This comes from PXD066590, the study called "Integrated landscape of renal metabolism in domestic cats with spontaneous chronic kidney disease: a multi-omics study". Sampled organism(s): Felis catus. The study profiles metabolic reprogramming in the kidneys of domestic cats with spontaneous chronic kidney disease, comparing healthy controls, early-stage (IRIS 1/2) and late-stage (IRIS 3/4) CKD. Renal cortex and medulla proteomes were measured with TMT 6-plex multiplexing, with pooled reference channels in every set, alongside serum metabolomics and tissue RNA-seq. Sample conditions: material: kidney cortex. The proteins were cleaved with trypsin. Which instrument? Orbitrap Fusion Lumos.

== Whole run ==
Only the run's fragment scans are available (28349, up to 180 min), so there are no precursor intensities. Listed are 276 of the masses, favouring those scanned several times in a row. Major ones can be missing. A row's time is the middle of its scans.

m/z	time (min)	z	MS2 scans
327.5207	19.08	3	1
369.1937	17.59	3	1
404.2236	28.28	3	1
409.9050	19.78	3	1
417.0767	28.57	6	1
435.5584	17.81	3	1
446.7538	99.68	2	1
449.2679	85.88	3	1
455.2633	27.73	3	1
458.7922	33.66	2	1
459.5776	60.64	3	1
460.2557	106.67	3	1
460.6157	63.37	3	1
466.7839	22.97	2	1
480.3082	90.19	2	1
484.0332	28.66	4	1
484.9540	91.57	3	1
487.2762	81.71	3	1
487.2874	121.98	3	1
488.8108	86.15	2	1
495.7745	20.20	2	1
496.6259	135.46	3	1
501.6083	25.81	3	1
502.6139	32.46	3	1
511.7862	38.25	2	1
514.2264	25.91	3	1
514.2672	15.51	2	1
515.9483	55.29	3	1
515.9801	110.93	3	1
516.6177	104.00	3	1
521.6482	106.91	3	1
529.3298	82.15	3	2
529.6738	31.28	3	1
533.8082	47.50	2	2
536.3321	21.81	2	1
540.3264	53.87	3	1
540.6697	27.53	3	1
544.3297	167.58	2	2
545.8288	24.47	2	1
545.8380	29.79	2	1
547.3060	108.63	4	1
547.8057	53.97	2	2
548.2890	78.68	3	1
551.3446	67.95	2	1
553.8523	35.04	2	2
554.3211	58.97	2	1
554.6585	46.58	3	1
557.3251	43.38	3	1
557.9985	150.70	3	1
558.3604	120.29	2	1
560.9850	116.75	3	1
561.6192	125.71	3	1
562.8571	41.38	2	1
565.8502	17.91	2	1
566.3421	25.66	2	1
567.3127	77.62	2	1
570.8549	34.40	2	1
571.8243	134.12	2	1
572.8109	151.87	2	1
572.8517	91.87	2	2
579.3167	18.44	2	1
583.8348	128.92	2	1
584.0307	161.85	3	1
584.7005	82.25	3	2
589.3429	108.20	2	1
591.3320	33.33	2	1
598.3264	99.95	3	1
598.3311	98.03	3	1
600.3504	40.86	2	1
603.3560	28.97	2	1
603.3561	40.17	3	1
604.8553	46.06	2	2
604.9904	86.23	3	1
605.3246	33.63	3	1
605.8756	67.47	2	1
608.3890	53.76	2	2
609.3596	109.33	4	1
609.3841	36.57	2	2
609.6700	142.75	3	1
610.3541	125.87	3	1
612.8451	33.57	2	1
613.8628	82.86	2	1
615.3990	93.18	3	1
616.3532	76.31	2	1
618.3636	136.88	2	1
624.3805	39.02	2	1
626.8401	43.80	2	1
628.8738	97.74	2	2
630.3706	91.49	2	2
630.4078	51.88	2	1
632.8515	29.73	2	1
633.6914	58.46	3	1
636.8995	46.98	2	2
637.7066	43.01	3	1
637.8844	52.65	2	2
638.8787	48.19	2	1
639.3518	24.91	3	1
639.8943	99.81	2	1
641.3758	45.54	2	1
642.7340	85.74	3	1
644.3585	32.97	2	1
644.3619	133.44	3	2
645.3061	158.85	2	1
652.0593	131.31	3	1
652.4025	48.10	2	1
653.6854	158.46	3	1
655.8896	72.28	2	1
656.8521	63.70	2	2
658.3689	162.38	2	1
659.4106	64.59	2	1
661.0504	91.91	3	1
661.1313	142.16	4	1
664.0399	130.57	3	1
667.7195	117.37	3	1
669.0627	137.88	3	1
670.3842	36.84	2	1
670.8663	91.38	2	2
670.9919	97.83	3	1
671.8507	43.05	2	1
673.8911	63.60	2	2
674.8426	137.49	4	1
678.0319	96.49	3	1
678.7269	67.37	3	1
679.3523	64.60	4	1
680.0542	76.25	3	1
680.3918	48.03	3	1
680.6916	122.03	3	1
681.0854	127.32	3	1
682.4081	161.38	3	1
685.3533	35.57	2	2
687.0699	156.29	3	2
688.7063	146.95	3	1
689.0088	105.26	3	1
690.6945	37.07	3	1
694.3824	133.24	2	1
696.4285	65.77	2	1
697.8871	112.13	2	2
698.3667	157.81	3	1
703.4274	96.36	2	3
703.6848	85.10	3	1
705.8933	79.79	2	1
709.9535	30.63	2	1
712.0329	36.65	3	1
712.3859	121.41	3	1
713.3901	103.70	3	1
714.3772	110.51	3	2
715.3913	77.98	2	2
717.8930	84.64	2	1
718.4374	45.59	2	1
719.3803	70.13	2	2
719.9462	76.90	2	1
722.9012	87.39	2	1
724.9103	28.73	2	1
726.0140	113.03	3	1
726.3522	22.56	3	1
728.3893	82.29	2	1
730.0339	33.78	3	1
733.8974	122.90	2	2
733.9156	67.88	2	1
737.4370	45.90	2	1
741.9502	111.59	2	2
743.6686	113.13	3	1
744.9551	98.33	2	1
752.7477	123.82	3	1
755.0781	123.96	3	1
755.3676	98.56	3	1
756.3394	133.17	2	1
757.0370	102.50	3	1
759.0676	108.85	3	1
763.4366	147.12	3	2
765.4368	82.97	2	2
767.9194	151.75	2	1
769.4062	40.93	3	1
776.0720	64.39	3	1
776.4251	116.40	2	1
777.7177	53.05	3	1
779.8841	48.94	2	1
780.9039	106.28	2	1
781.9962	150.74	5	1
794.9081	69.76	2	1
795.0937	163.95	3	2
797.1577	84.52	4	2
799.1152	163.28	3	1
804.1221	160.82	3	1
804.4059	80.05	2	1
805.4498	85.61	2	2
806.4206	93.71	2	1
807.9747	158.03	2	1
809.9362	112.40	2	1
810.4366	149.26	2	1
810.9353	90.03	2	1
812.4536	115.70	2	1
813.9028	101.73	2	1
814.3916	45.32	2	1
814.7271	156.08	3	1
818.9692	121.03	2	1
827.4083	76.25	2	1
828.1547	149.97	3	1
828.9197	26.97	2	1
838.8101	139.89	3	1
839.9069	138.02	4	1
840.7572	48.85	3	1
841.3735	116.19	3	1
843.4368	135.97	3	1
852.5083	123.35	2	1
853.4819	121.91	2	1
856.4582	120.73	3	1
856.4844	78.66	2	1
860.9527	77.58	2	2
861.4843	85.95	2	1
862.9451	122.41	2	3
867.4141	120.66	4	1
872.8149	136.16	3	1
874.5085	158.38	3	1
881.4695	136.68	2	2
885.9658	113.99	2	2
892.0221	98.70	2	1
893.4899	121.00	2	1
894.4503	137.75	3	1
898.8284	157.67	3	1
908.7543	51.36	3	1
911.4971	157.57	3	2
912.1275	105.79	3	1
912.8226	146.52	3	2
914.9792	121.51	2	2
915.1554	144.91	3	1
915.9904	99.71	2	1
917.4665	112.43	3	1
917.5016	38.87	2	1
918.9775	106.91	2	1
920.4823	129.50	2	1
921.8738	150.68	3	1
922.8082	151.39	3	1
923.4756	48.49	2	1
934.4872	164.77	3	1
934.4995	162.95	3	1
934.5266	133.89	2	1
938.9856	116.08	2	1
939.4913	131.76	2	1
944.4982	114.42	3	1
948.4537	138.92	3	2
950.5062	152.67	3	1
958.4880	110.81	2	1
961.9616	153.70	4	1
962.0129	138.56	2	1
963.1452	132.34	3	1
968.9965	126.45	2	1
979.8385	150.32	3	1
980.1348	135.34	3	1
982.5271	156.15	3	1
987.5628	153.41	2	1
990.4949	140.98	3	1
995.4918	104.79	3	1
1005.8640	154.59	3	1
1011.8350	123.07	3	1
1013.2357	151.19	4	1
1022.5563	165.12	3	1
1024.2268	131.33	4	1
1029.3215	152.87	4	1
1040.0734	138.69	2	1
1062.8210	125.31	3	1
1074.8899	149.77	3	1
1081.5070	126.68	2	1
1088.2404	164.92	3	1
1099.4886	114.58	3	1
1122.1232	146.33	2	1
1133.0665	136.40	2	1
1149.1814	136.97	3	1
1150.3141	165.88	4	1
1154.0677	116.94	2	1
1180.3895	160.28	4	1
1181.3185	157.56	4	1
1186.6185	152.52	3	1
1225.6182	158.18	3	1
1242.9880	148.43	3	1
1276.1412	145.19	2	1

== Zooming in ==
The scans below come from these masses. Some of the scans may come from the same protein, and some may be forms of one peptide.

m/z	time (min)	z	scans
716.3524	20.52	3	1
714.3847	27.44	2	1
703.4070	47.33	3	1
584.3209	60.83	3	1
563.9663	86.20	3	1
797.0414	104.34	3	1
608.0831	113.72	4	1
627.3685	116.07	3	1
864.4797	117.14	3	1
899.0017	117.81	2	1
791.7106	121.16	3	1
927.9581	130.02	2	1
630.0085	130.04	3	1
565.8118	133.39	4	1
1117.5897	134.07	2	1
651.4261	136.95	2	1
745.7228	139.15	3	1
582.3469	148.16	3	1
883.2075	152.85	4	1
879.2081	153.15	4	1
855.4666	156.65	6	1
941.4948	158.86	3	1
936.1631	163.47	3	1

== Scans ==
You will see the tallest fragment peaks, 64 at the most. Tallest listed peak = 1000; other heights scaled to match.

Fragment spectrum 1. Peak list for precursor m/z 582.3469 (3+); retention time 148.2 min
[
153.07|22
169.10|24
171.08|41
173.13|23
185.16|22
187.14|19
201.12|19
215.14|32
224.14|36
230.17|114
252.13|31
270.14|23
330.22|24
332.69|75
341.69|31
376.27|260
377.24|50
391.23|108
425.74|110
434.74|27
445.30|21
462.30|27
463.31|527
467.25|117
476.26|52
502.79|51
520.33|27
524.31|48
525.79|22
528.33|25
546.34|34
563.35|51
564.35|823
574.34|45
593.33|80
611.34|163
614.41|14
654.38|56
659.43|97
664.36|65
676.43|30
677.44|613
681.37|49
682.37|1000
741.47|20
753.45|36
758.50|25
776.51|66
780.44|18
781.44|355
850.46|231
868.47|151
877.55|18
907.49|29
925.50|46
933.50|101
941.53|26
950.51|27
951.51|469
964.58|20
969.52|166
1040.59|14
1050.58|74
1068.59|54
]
Peak assignments:
376.27: y1 +K[+229.1629]
463.31: y2 +S
564.35: y3 +T
677.44: y4 +L
776.51: y5 +V
877.55: y6 +T
964.58: y7 +S
377.24: b1 +[+229.1629]-F
524.31: b2 +F
611.34: b3 +S
682.37: b4 +A
781.44: b5 +V
868.47: b6 +S
969.52: b7 +T
1068.59: b8 +V
445.30: y2-H2O
546.34: y3-H2O
659.43: y4-H2O
330.22: y4-H2O++
758.50: y5-H2O
593.33: b3-H2O
664.36: b4-H2O
850.46: b6-H2O
951.51: b7-H2O
1050.58: b8-H2O
654.38: a4
753.45: a5
941.53: a7
1040.59: a8
173.13: TV-CO internal
187.14: LT-CO internal
201.12: TV internal
215.14: LT internal
230.17: cleaved tag
Suggested sequence: [+229.1629]-FFSAVSTVLTSK[+229.1629]
Reliability: 0.99

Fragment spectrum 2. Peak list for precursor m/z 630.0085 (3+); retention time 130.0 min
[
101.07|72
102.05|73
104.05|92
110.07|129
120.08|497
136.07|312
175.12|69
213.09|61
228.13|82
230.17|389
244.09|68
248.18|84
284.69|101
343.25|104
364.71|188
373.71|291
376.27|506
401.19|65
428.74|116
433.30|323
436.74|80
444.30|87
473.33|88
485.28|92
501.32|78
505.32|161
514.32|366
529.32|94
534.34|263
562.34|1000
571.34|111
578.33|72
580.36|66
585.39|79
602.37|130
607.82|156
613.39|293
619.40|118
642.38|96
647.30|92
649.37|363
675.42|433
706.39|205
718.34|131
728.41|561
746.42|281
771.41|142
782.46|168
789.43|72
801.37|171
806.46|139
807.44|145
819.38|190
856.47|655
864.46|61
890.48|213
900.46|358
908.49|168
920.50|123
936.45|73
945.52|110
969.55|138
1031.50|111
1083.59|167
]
Peak assignments: -
Suggested sequence: unidentified

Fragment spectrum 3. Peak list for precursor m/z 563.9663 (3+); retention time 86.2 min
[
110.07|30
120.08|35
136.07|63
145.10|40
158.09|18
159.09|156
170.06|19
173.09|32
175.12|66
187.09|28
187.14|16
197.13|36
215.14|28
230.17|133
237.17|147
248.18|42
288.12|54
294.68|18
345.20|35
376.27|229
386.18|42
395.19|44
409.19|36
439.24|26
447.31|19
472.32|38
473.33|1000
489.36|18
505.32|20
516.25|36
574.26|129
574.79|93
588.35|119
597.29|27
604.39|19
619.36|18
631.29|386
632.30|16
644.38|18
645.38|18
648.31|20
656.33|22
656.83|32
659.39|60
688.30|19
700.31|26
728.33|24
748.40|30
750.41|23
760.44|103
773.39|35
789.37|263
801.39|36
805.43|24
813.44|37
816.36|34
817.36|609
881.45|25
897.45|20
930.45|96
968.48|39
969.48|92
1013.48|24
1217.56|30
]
Peak assignments:
376.27: y1 +K[+229.1629]
473.33: y2 +P
237.17: y2++
588.35: y3 +D
294.68: y3++
659.39: y4 +A
760.44: y5 +T
345.20: b1 +[+229.1629]-D
574.26: b3 +ND
631.29: b4 +G
817.36: b5 +W
930.45: b6 +I
1217.56: b9 +TAD
1013.48: b7-H2O
789.37: a5
145.10: TA-CO internal
173.09: TA internal
187.14: IT-CO internal
197.13: IT-H2O internal
215.14: IT internal
288.12: TAD internal
159.09: Imm-W
230.17: cleaved tag
Suggested sequence: [+229.1629]-DNDGWITADPK[+229.1629]
Reliability: 0.99

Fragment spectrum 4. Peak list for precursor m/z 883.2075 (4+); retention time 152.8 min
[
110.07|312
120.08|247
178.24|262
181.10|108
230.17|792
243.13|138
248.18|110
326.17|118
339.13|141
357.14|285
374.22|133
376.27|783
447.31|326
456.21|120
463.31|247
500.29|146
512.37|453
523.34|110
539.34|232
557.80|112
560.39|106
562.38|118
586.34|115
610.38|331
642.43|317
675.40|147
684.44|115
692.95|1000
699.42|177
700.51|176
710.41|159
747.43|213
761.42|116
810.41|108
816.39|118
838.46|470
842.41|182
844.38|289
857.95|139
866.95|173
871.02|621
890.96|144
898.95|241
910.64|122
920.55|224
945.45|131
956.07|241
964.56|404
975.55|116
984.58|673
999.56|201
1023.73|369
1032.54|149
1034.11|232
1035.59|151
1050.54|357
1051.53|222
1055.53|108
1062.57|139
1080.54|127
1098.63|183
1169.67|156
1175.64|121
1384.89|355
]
Peak assignments:
376.27: y1 +K[+229.1629]
539.34: y2 +Y
610.38: y3 +A
747.43: y4 +H
374.22: y4++
975.55: y6 +DL
1062.57: y7 +S
586.34: b4
699.42: b5 +L
999.56: b8 +TQA
1098.63: b9 +V
1169.67: b10 +A
842.41: b14++
898.95: b15++ +L
810.41: y13-NH3++
326.17: DLP internal
110.07: Imm-H
230.17: cleaved tag
Suggested sequence: [+229.1629]-VADALTQAVAHM[+15.9949]DDLPTAMSALSDLHAYK[+229.1629]
Reliability: 0.95

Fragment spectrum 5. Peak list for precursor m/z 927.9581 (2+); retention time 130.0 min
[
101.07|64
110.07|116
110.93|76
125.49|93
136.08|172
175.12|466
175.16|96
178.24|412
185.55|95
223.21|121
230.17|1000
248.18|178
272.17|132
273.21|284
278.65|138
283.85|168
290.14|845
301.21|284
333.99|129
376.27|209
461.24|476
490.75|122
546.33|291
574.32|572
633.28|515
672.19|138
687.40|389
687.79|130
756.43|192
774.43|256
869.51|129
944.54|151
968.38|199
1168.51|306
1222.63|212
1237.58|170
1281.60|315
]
Peak assignments:
175.12: y1 +R
290.14: y2 +D
633.28: y5 +VEN[+0.9840]
1168.51: y10
1281.60: y11 +I
301.21: b1 +[+229.1629]-A
461.24: b2 +C[+57.0215]
574.32: b3 +L
687.40: b4 +I
774.43: b5 +S
944.54: b7 +LG
1222.63: b9 +YD
756.43: b5-H2O
869.51: b6-H2O
273.21: a1
546.33: a3
136.08: Imm-Y
230.17: cleaved tag
Suggested sequence: [+229.1629]-AC[+57.0215]LISLGYDVEN[+0.9840]DR
Reliability: 0.99

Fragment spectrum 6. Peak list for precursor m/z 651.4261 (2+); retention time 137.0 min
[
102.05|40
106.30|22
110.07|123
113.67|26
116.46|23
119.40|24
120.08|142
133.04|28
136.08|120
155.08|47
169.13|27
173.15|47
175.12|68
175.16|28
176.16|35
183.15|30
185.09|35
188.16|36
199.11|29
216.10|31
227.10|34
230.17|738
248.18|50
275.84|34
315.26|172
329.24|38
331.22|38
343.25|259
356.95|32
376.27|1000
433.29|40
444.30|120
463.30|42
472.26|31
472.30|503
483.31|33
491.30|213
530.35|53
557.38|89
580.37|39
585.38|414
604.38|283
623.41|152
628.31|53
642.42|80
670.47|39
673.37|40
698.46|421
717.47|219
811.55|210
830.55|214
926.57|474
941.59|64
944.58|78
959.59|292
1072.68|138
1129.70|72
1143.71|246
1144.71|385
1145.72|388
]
Peak assignments:
376.27: y1 +K[+229.1629]
491.30: y2 +D
604.38: y3 +I
717.47: y4 +L
830.55: y5 +L
959.59: y6 +E
343.25: b1 +[+229.1629]-L
472.30: b2 +E
585.38: b3 +L
698.46: b4 +L
811.55: b5 +I
926.57: b6 +D
941.59: y6-H2O
315.26: a1
444.30: a2
557.38: a3
670.47: a4
642.42: prec-H2O++
102.05: Imm-E
230.17: cleaved tag
Suggested sequence: [+229.1629]-LELLIDK[+229.1629]
Reliability: 0.99

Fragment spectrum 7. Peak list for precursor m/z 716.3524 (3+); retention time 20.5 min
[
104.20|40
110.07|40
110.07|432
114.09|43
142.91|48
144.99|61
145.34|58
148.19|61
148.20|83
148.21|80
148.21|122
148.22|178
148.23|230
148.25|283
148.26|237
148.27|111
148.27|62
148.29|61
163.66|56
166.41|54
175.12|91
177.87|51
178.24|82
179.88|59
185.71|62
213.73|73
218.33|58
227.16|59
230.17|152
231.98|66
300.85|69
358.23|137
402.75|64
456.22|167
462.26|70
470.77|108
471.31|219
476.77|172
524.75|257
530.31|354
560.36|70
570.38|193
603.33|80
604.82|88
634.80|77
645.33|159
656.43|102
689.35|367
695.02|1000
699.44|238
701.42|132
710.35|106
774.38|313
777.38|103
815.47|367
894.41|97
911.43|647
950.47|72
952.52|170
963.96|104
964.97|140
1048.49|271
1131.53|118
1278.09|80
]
Peak assignments:
175.12: y1 +R
530.31: y4 +QQV
645.33: y5 +D
774.38: y6 +E
911.43: y7 +H
456.22: y7++
1048.49: y8 +H
524.75: y8++
358.23: b1 +[+229.1629]-Q
471.31: b2 +L
570.38: b3 +V
701.42: b4 +M
815.47: b5 +N
952.52: b6 +H
476.77: b6++
894.41: y7-NH3
1131.53: y9-CH4SO
695.02: prec-CH4SO+++
710.35: prec-H2O+++
110.07: Imm-H
230.17: cleaved tag
Suggested sequence: [+229.1629]-QLVMNHM[+15.9949]HHEDQQVR
Reliability: 0.99

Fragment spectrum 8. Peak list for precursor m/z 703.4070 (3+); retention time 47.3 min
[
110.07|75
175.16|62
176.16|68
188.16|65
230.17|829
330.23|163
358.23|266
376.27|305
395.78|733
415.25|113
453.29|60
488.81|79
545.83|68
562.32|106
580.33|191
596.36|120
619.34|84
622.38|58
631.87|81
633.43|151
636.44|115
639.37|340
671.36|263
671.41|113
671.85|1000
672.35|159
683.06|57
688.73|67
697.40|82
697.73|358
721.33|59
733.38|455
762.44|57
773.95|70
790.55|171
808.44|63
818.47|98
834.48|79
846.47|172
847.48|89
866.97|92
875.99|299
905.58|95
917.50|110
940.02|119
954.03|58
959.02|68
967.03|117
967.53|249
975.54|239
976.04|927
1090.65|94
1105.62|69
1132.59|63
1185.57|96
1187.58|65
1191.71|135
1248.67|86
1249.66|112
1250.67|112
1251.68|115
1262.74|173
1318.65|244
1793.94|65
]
Peak assignments:
376.27: y1 +K[+229.1629]
790.55: y3 +GK[+229.1629]
395.78: y3++
905.58: y4 +D
453.29: y4++
488.81: y5++ +A
1090.65: y6 +N
545.83: y6++
1191.71: y7 +T
596.36: y7++
1262.74: y8 +A
631.87: y8++
773.95: y11++ +GNI
847.48: y12++ +F
875.99: y13++ +G
358.23: b1 +[+229.1629]-Q
415.25: b2 +G
562.32: b3 +F
619.34: b4 +G
733.38: b5 +N
846.47: b6 +I
917.50: b7 +A
1132.59: b9 +TN
1318.65: b11 +AD
866.97: b13++ +GK[+229.1629]
330.23: a1
818.47: a6
697.40: prec-H2O+++
697.73: prec-NH3+++
230.17: cleaved tag
Suggested sequence: [+229.1629]-QGFGNIATNADGK[+229.1629]K[+229.1629]
Reliability: 0.99

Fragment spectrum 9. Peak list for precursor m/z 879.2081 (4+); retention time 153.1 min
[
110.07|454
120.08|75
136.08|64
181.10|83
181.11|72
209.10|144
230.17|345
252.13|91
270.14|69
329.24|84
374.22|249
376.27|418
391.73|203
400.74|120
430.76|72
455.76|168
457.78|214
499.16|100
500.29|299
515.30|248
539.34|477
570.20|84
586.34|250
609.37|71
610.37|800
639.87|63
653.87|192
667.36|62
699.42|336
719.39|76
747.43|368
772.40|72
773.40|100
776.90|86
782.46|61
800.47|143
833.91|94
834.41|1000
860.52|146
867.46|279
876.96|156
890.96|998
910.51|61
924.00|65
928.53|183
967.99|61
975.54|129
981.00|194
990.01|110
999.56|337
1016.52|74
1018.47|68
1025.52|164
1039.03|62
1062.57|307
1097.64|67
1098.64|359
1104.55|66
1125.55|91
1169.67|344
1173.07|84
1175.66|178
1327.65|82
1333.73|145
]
Against scan 4, the neutral mass is about 16.00 Da lighter. The peaks in common include that scan's b10, y1, y2, y3, y4, y4++, y6 and y7. Shifted by that mass, divided by the ion's charge: that scan's b14++ to 834.41, b15++ to 890.96.
Peak assignments:
376.27: y1 +K[+229.1629]
539.34: y2 +Y
610.37: y3 +A
747.43: y4 +H
374.22: y4++
860.52: y5 +L
430.76: y5++
975.54: y6 +D
1062.57: y7 +S
1175.66: y8 +L
1333.73: y10 +SA
667.36: y10++
867.46: y14++
924.00: y15++ +L
1039.03: y17++ +DD
1104.55: y18++ +M
1173.07: y19++ +H
329.24: b1 +[+229.1629]-V
515.30: b3 +AD
586.34: b4 +A
699.42: b5 +L
800.47: b6 +T
928.53: b7 +Q
999.56: b8 +A
1098.64: b9 +V
1169.67: b10 +A
653.87: b11++ +H
719.39: b12++ +M
776.90: b13++ +D
834.41: b14++ +D
890.96: b15++ +L
990.01: b17++ +PT
1025.52: b18++ +A
1327.65: b24++
782.46: b6-H2O
910.51: b7-H2O
981.00: b17-H2O++
1016.52: b18-H2O++
1125.55: b20-H2O++
181.11: AH-CO internal
209.10: AH internal
252.13: PTA-H2O internal
270.14: PTA internal
499.16: HMDD internal
110.07: Imm-H
136.08: Imm-Y
230.17: cleaved tag
Suggested sequence: [+229.1629]-VADALTQAVAHMDDLPTAMSALSDLHAYK[+229.1629]
Reliability: 0.99

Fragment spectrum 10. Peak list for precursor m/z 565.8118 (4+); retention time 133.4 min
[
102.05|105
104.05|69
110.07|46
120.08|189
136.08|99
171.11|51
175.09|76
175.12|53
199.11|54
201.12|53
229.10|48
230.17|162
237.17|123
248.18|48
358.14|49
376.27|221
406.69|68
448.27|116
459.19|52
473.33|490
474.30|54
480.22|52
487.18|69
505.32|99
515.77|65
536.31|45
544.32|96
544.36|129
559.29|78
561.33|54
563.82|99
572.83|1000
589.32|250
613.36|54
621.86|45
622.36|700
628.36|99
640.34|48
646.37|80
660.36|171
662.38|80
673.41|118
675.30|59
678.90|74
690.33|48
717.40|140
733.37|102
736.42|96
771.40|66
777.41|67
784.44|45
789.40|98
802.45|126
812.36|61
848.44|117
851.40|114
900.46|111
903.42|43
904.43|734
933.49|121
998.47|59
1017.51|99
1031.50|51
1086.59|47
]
Peak assignments:
376.27: y1 +K[+229.1629]
505.32: y2 +E
717.40: y4 +PD
544.32: y7++ +TLR
572.83: y8++ +G
622.36: y9++ +V
678.90: y10++ +I
736.42: y11++ +D
474.30: b2 +[+229.1629]-ML
589.32: b3 +D
660.36: b4 +A
789.40: b5 +E
904.43: b6 +D
1017.51: b7 +I
563.82: y8-H2O++
613.36: y9-H2O++
102.05: Imm-E
104.05: Imm-M
230.17: cleaved tag
Suggested sequence: [+229.1629]-MLDAEDIVGTLRPDEK[+229.1629]
Reliability: 0.99

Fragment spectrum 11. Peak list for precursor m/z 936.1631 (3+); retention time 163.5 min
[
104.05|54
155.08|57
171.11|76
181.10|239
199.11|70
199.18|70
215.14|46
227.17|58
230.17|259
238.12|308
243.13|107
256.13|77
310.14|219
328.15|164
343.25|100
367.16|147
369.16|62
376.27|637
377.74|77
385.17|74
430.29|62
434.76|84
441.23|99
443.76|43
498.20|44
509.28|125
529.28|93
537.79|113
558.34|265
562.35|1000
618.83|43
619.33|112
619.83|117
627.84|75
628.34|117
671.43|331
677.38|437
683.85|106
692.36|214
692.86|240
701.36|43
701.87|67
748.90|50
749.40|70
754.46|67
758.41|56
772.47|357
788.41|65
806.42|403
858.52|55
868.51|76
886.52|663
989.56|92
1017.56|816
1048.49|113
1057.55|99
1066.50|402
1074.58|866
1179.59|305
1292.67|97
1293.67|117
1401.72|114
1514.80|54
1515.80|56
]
Peak assignments:
376.27: y1 +K[+229.1629]
562.35: y2 +W
677.38: y3 +D
806.42: y4 +E
1066.50: y6 +EM
1179.59: y7 +I
1292.67: y8 +L
343.25: b1 +[+229.1629]-I
430.29: b2 +S
558.34: b3 +Q
671.43: b4 +L
772.47: b5 +T
886.52: b6 +N
1017.56: b7 +M
1074.58: b8 +G
1401.72: b11 +PTE
1514.80: b12 +L
788.41: y4-H2O
1048.49: y6-H2O
754.46: b5-H2O
868.51: b6-H2O
1057.55: b8-NH3
858.52: a6
989.56: a7
155.08: GP internal
171.11: PT-CO internal
181.10: PT-H2O internal
199.11: PT internal
199.18: LL-CO internal
215.14: LT internal
227.17: LL internal
238.12: GPT-H2O internal
243.13: EL internal
256.13: GPT internal
310.14: PTE-H2O internal
328.15: PTE internal
385.17: GPTE internal
441.23: PTEL internal
104.05: Imm-M
230.17: cleaved tag
1293.67: y8 isotope
1515.80: b12 isotope
Suggested sequence: [+229.1629]-ISQLTNMGPTELLIEMEDWK[+229.1629]
Reliability: 0.99

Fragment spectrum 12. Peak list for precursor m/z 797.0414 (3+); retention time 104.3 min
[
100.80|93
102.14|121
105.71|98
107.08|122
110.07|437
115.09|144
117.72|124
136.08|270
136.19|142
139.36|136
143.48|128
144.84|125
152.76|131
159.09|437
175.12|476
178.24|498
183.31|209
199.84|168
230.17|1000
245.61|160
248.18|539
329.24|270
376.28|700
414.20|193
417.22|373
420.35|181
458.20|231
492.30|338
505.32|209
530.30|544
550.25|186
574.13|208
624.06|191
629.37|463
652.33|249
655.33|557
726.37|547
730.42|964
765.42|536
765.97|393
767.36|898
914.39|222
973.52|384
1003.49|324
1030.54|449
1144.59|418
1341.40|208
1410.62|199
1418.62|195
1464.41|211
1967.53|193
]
Peak assignments:
175.12: y1 +R
417.22: y3 +QN
530.30: y4 +I
629.37: y5 +V
730.42: y6 +T
973.52: y8 +GW
1030.54: y9 +G
1144.59: y10 +N
329.24: b1 +[+229.1629]-V
492.30: b2 +Y
652.33: b3 +C[+57.0215]
767.36: b4 +D
914.39: b5 +M[+15.9949]
136.08: Imm-Y
159.09: Imm-W
230.17: cleaved tag
Suggested sequence: [+229.1629]-VYC[+57.0215]DM[+15.9949]TTENGGWTVIQNR
Reliability: 0.99

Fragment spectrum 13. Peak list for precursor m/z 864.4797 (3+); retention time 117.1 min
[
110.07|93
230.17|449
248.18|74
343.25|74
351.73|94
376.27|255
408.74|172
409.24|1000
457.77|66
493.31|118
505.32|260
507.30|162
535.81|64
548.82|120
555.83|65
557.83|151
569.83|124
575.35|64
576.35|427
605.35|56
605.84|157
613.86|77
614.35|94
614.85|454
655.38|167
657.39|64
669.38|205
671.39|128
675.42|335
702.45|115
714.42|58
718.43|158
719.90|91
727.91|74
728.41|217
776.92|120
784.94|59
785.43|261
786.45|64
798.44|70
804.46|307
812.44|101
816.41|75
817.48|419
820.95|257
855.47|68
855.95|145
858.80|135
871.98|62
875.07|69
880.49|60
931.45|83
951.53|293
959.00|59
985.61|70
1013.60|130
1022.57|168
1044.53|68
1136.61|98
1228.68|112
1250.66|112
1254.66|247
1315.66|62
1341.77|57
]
Peak assignments:
376.27: y1 +K[+229.1629]
505.32: y2 +E
576.35: y3 +A
675.42: y4 +V
804.46: y5 +E
951.53: y6 +F
1022.57: y7 +A
1136.61: y8 +N
1250.66: y9 +N
702.45: b2 +[+229.1629]-K[+229.1629]D
351.73: b2++
817.48: b3 +D
409.24: b3++
457.77: b4++ +P
1013.60: b5 +V
507.30: b5++
557.83: b6++ +T
1228.68: b7 +N
614.85: b7++
1341.77: b8 +L
671.39: b8++
728.41: b9++ +N
785.43: b10++ +N
820.95: b11++ +A
959.00: b13++ +FE
786.45: y5-H2O
548.82: b6-H2O++
605.84: b7-H2O++
719.90: b9-NH3++
776.92: b10-NH3++
812.44: b11-NH3++
985.61: a5
858.80: prec-NH3+++
230.17: cleaved tag
Suggested sequence: [+229.1629]-K[+229.1629]DDPVTNLNNAFEVAEK[+229.1629]
Reliability: 0.99

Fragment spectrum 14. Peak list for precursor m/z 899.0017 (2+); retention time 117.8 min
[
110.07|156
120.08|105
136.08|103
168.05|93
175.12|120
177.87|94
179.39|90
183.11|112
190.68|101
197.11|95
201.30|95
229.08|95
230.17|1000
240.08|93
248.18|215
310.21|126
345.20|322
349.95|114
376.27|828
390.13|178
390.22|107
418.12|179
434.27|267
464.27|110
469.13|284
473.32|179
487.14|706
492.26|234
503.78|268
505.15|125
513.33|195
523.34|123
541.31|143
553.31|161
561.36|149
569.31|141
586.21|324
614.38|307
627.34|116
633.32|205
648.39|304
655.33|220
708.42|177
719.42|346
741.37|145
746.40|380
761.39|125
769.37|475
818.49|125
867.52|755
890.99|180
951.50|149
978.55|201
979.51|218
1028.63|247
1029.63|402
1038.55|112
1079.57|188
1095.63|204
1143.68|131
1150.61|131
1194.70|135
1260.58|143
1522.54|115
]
Peak assignments:
376.27: y1 +K[+229.1629]
561.36: y3 +GQ
648.39: y4 +S
719.42: y5 +A
818.49: y6 +V
1028.63: y8 +PL
345.20: b1 +[+229.1629]-D
492.26: b2 +F
655.33: b3 +Y
769.37: b4 +N
979.51: b6 +PL
464.27: a2
627.34: a3
310.21: PLV internal
120.08: Imm-F
136.08: Imm-Y
230.17: cleaved tag
Suggested sequence: [+229.1629]-DFYNPLVASGQK[+229.1629]
Reliability: 0.99

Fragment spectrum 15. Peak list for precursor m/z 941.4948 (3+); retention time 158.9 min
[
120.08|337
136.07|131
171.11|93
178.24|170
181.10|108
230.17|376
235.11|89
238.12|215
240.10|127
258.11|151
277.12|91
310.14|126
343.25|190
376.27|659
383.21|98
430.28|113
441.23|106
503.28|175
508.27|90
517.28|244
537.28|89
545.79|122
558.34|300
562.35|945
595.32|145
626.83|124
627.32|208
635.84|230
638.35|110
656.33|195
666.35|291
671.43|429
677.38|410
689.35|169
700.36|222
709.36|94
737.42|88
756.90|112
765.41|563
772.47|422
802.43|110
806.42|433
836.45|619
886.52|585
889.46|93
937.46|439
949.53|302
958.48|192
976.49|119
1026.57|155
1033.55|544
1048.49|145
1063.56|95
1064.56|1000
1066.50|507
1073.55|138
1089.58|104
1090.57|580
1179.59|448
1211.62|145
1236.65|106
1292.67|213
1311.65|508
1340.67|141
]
Against scan 11, this peptide measures about 16.00 Da heavier. Recurring here: scan 11's b6, y1, y2, y3, y4, y6, y7 and y8. Moved by the same mass: that scan's b7 to 1033.55, b8 to 1090.57.
Peak assignments:
376.27: y1 +K[+229.1629]
562.35: y2 +W
677.38: y3 +D
806.42: y4 +E
937.46: y5 +M
1066.50: y6 +E
1179.59: y7 +I
1292.67: y8 +L
343.25: b1 +[+229.1629]-I
430.28: b2 +S
558.34: b3 +Q
671.43: b4 +L
772.47: b5 +T
886.52: b6 +N
1033.55: b7 +M[+15.9949]
1090.57: b8 +G
1048.49: y6-H2O
1026.57: b8-CH4SO
1073.55: b8-NH3
441.23: PTEL internal
230.17: cleaved tag
Suggested sequence: [+229.1629]-ISQLTNM[+15.9949]GPTELLIEMEDWK[+229.1629]
Reliability: 0.99

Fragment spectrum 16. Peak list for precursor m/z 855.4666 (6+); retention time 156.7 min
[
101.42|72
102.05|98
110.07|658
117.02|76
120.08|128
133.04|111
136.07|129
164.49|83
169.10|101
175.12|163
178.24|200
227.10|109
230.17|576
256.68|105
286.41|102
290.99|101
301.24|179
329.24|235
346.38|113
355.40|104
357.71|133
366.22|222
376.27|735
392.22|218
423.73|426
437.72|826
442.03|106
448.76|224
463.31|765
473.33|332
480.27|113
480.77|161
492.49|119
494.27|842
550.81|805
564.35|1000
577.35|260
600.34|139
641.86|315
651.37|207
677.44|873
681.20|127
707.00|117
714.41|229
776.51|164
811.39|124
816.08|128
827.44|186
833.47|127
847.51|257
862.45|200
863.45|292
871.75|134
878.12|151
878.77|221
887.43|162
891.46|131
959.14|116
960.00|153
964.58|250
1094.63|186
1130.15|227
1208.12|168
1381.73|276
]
Peak assignments:
376.27: y1 +K[+229.1629]
463.31: y2 +S
564.35: y3 +T
677.44: y4 +L
776.51: y5 +V
964.58: y7 +ST
1094.63: y16++
1130.15: y17++ +A
577.35: b3 +[+229.1629]-FLS
714.41: b4 +H
357.71: b4++
437.72: b5++ +C[+57.0215]
494.27: b6++ +L
550.81: b7++ +L
600.34: b8++ +V
891.46: b13++
960.00: b14++ +H
878.12: b21+++
641.86: b9-H2O++
169.10: PA internal
102.05: Imm-E
110.07: Imm-H
120.08: Imm-F
133.04: Imm-C(cam)
230.17: cleaved tag
Suggested sequence: [+229.1629]-FLSHC[+57.0215]LLVTLAC[+57.0215]HHPAEFTPAVHASLDK[+229.1629]FFSAVSTVLTSK[+229.1629] as its M+1 isotope
Reliability: 0.90

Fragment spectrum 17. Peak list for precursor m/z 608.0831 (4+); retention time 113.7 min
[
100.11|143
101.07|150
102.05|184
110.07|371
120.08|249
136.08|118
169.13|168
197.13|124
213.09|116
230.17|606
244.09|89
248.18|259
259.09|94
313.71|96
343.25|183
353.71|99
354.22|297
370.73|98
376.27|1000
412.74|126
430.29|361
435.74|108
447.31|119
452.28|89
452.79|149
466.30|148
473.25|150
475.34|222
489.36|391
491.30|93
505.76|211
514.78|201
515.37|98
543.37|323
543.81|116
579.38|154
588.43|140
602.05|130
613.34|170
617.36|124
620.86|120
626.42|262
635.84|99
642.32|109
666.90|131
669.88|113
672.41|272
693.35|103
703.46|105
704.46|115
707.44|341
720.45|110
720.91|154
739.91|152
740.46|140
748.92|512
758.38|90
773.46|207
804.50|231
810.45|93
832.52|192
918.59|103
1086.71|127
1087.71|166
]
Peak assignments:
376.27: y1 +K[+229.1629]
489.36: y2 +L
626.42: y3 +H
313.71: y3++
740.46: y4 +N
370.73: y4++
491.30: y6++ +QL
613.34: y8++ +ED
669.88: y9++ +L
748.92: y11++ +GT
343.25: b1 +[+229.1629]-I
430.29: b2 +S
543.37: b3 +I
672.41: b4 +E
739.91: y11-H2O++
515.37: a3
101.07: Imm-Q
102.05: Imm-E
110.07: Imm-H
230.17: cleaved tag
Suggested sequence: [+229.1629]-ISIEM[+15.9949]NGTLEDQLNHLK[+229.1629]
Reliability: 0.99
Probably mixed in: [+229.1629]-VHIQPVITDLVK[+229.1629] [z=3] - b2 466.30, y2 475.34, b3 579.38, y3 588.43, y4 703.46, b4 707.44, y5 804.50

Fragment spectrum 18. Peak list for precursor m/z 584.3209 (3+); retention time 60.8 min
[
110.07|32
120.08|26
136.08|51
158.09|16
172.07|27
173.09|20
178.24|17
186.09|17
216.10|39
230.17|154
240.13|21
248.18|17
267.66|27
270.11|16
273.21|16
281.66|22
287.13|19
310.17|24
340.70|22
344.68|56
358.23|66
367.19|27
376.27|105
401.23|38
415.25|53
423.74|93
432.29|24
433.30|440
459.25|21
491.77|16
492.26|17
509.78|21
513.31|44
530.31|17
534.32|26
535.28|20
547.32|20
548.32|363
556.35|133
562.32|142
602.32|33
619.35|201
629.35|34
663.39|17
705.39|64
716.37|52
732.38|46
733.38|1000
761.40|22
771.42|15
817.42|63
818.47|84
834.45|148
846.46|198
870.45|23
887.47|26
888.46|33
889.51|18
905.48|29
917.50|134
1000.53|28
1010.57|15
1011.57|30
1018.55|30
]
Relative to scan 8, the neutral mass is about 357.26 Da lighter. Recurring here: that scan's b1, b2, b3, b5, b6, b7 and y1. Shifted by that mass: scan 8's y3 to 433.30 (y2 here), y4 to 548.32 (y3 here), y7 to 834.45 (y6 here), y8 to 905.48 (y7 here).
Peak assignments:
376.27: y1 +K[+229.1629]
433.30: y2 +G
548.32: y3 +D
619.35: y4 +A
834.45: y6 +TN
905.48: y7 +A
358.23: b1 +[+229.1629]-Q
415.25: b2 +G
562.32: b3 +F
733.38: b5 +GN
846.46: b6 +I
917.50: b7 +A
1018.55: b8 +T
530.31: y3-H2O
716.37: y5-NH3
817.42: y6-NH3
887.47: y7-H2O
888.46: y7-NH3
1000.53: b8-H2O
534.32: a3
705.39: a5
818.47: a6
889.51: a7
158.09: NA-CO internal
172.07: GN internal
173.09: AT internal
186.09: NA internal
216.10: TN internal
287.13: ATN internal
120.08: Imm-F
230.17: cleaved tag
Suggested sequence: [+229.1629]-QGFGNIATNADGK[+229.1629]
Reliability: 0.99

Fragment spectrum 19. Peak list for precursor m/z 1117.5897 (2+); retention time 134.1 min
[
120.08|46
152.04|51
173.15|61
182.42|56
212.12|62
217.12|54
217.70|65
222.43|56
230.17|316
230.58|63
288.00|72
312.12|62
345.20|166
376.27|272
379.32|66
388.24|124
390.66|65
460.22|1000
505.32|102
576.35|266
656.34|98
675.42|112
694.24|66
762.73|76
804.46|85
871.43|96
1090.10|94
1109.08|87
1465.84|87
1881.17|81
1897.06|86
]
Compared with scan 13, the neutral mass is about 357.25 Da lighter. The peaks in common include that scan's y1, y2, y3, y4 and y5. Shifted by that mass: scan 13's b2 to 345.20 (b1 here), b3 to 460.22 (b2 here), b5 to 656.34 (b4 here), b7 to 871.43 (b6 here).
Peak assignments:
376.27: y1 +K[+229.1629]
505.32: y2 +E
576.35: y3 +A
675.42: y4 +V
804.46: y5 +E
345.20: b1 +[+229.1629]-D
460.22: b2 +D
656.34: b4 +PV
871.43: b6 +TN
1109.08: prec-NH3++
120.08: Imm-F
230.17: cleaved tag
Suggested sequence: [+229.1629]-DDPVTNLNNAFEVAEK[+229.1629]
Reliability: 0.99

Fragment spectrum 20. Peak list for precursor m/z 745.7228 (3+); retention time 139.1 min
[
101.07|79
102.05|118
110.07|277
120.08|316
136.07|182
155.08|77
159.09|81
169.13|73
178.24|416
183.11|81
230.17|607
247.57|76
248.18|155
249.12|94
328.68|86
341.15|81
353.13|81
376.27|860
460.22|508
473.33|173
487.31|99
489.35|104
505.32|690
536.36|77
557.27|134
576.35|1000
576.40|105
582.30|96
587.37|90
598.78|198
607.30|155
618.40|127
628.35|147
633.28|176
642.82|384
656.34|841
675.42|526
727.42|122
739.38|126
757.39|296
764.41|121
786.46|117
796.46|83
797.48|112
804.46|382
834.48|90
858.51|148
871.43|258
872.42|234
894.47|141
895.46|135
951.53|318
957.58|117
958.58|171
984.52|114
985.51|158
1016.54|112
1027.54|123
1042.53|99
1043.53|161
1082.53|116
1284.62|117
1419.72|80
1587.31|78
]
Peak assignments:
376.27: y1 +K[+229.1629]
505.32: y2 +E
576.35: y3 +A
675.42: y4 +V
804.46: y5 +E
951.53: y6 +F
460.22: b2 +[+229.1629]-DD
557.27: b3 +P
656.34: b4 +V
757.39: b5 +T
871.43: b6 +N
984.52: b7 +L
1284.62: b10 +N[+0.9840]NA
487.31: y2-H2O
786.46: y5-H2O
739.38: b5-H2O
628.35: a4
102.05: Imm-E
120.08: Imm-F
230.17: cleaved tag
Suggested sequence: [+229.1629]-DDPVTNLN[+0.9840]NAFEVAEK[+229.1629]
Reliability: 0.40
Lower-ranked matches: [+229.1629]-DDPVTN[+0.9840]LNNAFEVAEK[+229.1629], probability 0.35; [+229.1629]-DDPVTNLNN[+0.9840]AFEVAEK[+229.1629], probability 0.20
The peaks do not settle the modification site.

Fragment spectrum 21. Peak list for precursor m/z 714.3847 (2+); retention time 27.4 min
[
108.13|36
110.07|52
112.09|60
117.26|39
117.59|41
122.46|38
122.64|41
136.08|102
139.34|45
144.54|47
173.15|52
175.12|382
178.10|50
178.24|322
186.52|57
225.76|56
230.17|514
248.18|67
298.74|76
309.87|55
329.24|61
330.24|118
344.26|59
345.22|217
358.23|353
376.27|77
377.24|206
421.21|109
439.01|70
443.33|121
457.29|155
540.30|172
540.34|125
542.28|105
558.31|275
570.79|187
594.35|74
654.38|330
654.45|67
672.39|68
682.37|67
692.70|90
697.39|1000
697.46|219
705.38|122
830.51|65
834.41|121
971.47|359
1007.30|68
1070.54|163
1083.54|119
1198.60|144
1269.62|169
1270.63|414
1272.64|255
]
Peak assignments:
175.12: y1 +R
345.22: y3 +GL
834.41: y7
971.47: y8 +H
1070.54: y9 +V
358.23: b1 +[+229.1629]-Q
457.29: b2 +V
594.35: b3 +H
421.21: b5++ +SC[+57.0215]
1083.54: b7 +LE
542.28: b7++
570.79: b8++ +G
330.24: a1
705.38: prec-H2O++
110.07: Imm-H
112.09: Imm-R-NH3
230.17: cleaved tag
Suggested sequence: [+229.1629]-QVHSC[+57.0215]LEGLR
Reliability: 0.99

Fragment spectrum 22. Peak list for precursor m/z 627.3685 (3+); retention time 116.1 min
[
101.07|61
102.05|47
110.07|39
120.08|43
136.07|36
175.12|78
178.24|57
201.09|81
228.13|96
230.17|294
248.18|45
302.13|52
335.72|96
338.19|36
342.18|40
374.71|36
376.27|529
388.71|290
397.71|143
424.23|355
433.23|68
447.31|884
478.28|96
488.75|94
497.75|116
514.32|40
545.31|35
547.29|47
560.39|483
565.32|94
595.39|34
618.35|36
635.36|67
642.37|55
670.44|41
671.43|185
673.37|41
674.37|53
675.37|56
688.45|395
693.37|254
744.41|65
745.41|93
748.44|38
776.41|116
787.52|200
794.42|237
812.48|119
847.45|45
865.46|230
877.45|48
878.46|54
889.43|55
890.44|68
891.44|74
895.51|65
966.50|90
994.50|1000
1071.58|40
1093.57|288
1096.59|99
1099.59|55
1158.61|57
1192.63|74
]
Peak assignments:
376.27: y1 +K[+229.1629]
447.31: y2 +A
560.39: y3 +L
688.45: y4 +Q
787.52: y5 +V
478.28: b2 +[+229.1629]-TF
565.32: b3 +S
693.37: b4 +Q
794.42: b5 +T
865.46: b6 +A
994.50: b7 +E
1093.57: b8 +V
1192.63: b9 +V
670.44: y4-H2O
671.43: y4-NH3
776.41: b5-H2O
847.45: b6-H2O
966.50: a7
201.09: AE internal
228.13: VQ internal
302.13: TAE internal
101.07: Imm-Q
102.05: Imm-E
120.08: Imm-F
230.17: cleaved tag
Suggested sequence: [+229.1629]-TFSQTAEVVQLAK[+229.1629]
Reliability: 0.99

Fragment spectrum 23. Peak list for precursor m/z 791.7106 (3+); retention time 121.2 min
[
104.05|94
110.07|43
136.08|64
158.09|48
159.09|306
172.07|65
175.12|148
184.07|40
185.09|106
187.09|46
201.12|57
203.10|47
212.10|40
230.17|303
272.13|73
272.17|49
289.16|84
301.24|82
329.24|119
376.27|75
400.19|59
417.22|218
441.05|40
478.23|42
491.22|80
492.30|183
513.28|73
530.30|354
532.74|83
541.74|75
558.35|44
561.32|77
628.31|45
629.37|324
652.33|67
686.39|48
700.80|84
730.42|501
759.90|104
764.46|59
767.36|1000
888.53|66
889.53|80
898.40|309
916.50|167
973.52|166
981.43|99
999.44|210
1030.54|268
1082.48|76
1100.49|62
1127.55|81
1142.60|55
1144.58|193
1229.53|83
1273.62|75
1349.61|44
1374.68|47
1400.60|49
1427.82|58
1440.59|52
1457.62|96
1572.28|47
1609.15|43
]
Relative to scan 12, this peptide measures about 15.99 Da lighter. Recurring here: that scan's y1, y3, y4, y5, y6, y8, y9 and y10. Shifted by that mass: that scan's b5 to 898.40.
Peak assignments:
175.12: y1 +R
289.16: y2 +N
417.22: y3 +Q
530.30: y4 +I
629.37: y5 +V
730.42: y6 +T
916.50: y7 +W
973.52: y8 +G
1030.54: y9 +G
1144.58: y10 +N
1273.62: y11 +E
1374.68: y12 +T
329.24: b1 +[+229.1629]-V
492.30: b2 +Y
652.33: b3 +C[+57.0215]
767.36: b4 +D
898.40: b5 +M
999.44: b6 +T
1100.49: b7 +T
1229.53: b8 +E
1400.60: b10 +NG
1457.62: b11 +G
158.09: y1-NH3
272.13: y2-NH3
400.19: y3-NH3
513.28: y4-NH3
1127.55: y10-NH3
628.31: y11-H2O++
981.43: b6-H2O
1082.48: b7-H2O
1440.59: b11-NH3
301.24: a1
172.07: NG internal
185.09: TT-H2O internal
201.12: TV internal
203.10: TT internal
104.05: Imm-M
136.08: Imm-Y
159.09: Imm-W
230.17: cleaved tag
Suggested sequence: [+229.1629]-VYC[+57.0215]DMTTENGGWTVIQNR
Reliability: 0.99

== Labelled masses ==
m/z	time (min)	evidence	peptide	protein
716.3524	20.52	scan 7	[+229.1629]-QLVMNHM[+15.9949]HHEDQQVR	ATP6V1H
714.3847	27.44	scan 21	[+229.1629]-QVHSC[+57.0215]LEGLR	CCDC51
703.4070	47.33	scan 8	[+229.1629]-QGFGNIATNADGK[+229.1629]K[+229.1629]	FGB
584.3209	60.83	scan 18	[+229.1629]-QGFGNIATNADGK[+229.1629]	FGB
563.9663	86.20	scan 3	[+229.1629]-DNDGWITADPK[+229.1629]	FGB
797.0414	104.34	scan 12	[+229.1629]-VYC[+57.0215]DM[+15.9949]TTENGGWTVIQNR	FGB
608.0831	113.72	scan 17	[+229.1629]-ISIEM[+15.9949]NGTLEDQLNHLK[+229.1629]	ACTN4
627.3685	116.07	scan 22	[+229.1629]-TFSQTAEVVQLAK[+229.1629]	CCDC51
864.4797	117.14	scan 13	[+229.1629]-K[+229.1629]DDPVTNLNNAFEVAEK[+229.1629]	ACTN4
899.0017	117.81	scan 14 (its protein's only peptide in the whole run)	[+229.1629]-DFYNPLVASGQK[+229.1629]	CLDN4 (rests on one peptide)
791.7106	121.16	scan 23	[+229.1629]-VYC[+57.0215]DMTTENGGWTVIQNR	FGB
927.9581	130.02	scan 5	[+229.1629]-AC[+57.0215]LISLGYDVEN[+0.9840]DR	ACTN4
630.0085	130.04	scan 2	unknown	-
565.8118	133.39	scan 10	[+229.1629]-MLDAEDIVGTLRPDEK[+229.1629]	a variant or close relative of ACTN4
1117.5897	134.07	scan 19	[+229.1629]-DDPVTNLNNAFEVAEK[+229.1629]	ACTN4
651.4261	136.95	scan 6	[+229.1629]-LELLIDK[+229.1629]	VAMP7
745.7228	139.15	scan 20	[+229.1629]-DDPVTNLN[+0.9840]NAFEVAEK[+229.1629] (site uncertain)	ACTN4
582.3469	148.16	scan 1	[+229.1629]-FFSAVSTVLTSK[+229.1629]	HBA (or a close relative)
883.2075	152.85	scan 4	[+229.1629]-VADALTQAVAHM[+15.9949]DDLPTAMSALSDLHAYK[+229.1629]	HBA (or a close relative)
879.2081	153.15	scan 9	[+229.1629]-VADALTQAVAHMDDLPTAMSALSDLHAYK[+229.1629]	HBA (or a close relative)
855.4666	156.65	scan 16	[+229.1629]-FLSHC[+57.0215]LLVTLAC[+57.0215]HHPAEFTPAVHASLDK[+229.1629]FFSAVSTVLTSK[+229.1629] as its M+1 isotope	HBA (or a close relative)
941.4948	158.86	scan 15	[+229.1629]-ISQLTNM[+15.9949]GPTELLIEMEDWK[+229.1629]	FGB
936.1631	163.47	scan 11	[+229.1629]-ISQLTNMGPTELLIEMEDWK[+229.1629]	FGB

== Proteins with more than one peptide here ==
- Scans 1, 4, 9 and 16: 3 peptides of Hemoglobin subunit alpha (HBA, P07405). These scans cover residues 62-90 and 100-139 of its 141 residues.
- Scans 3, 8, 11, 12, 15, 18 and 23: 5 peptides of Fibrinogen beta chain (FGB, A0ABI7Z0Z5). These scans cover residues 308-325, 341-354, 369-388 and 451-461 of its 531 residues.
- Scans 5, 10, 13, 17, 19 and 20: 5 peptides of Actinin alpha 4 (ACTN4, A0ABI8AA22) or of its close relatives.
- Scans 21 and 22: 2 peptides of Coiled-coil domain containing 51 (CCDC51, A0ABI8ALV5). These scans cover residues 332-341 and 350-362 of its 431 residues.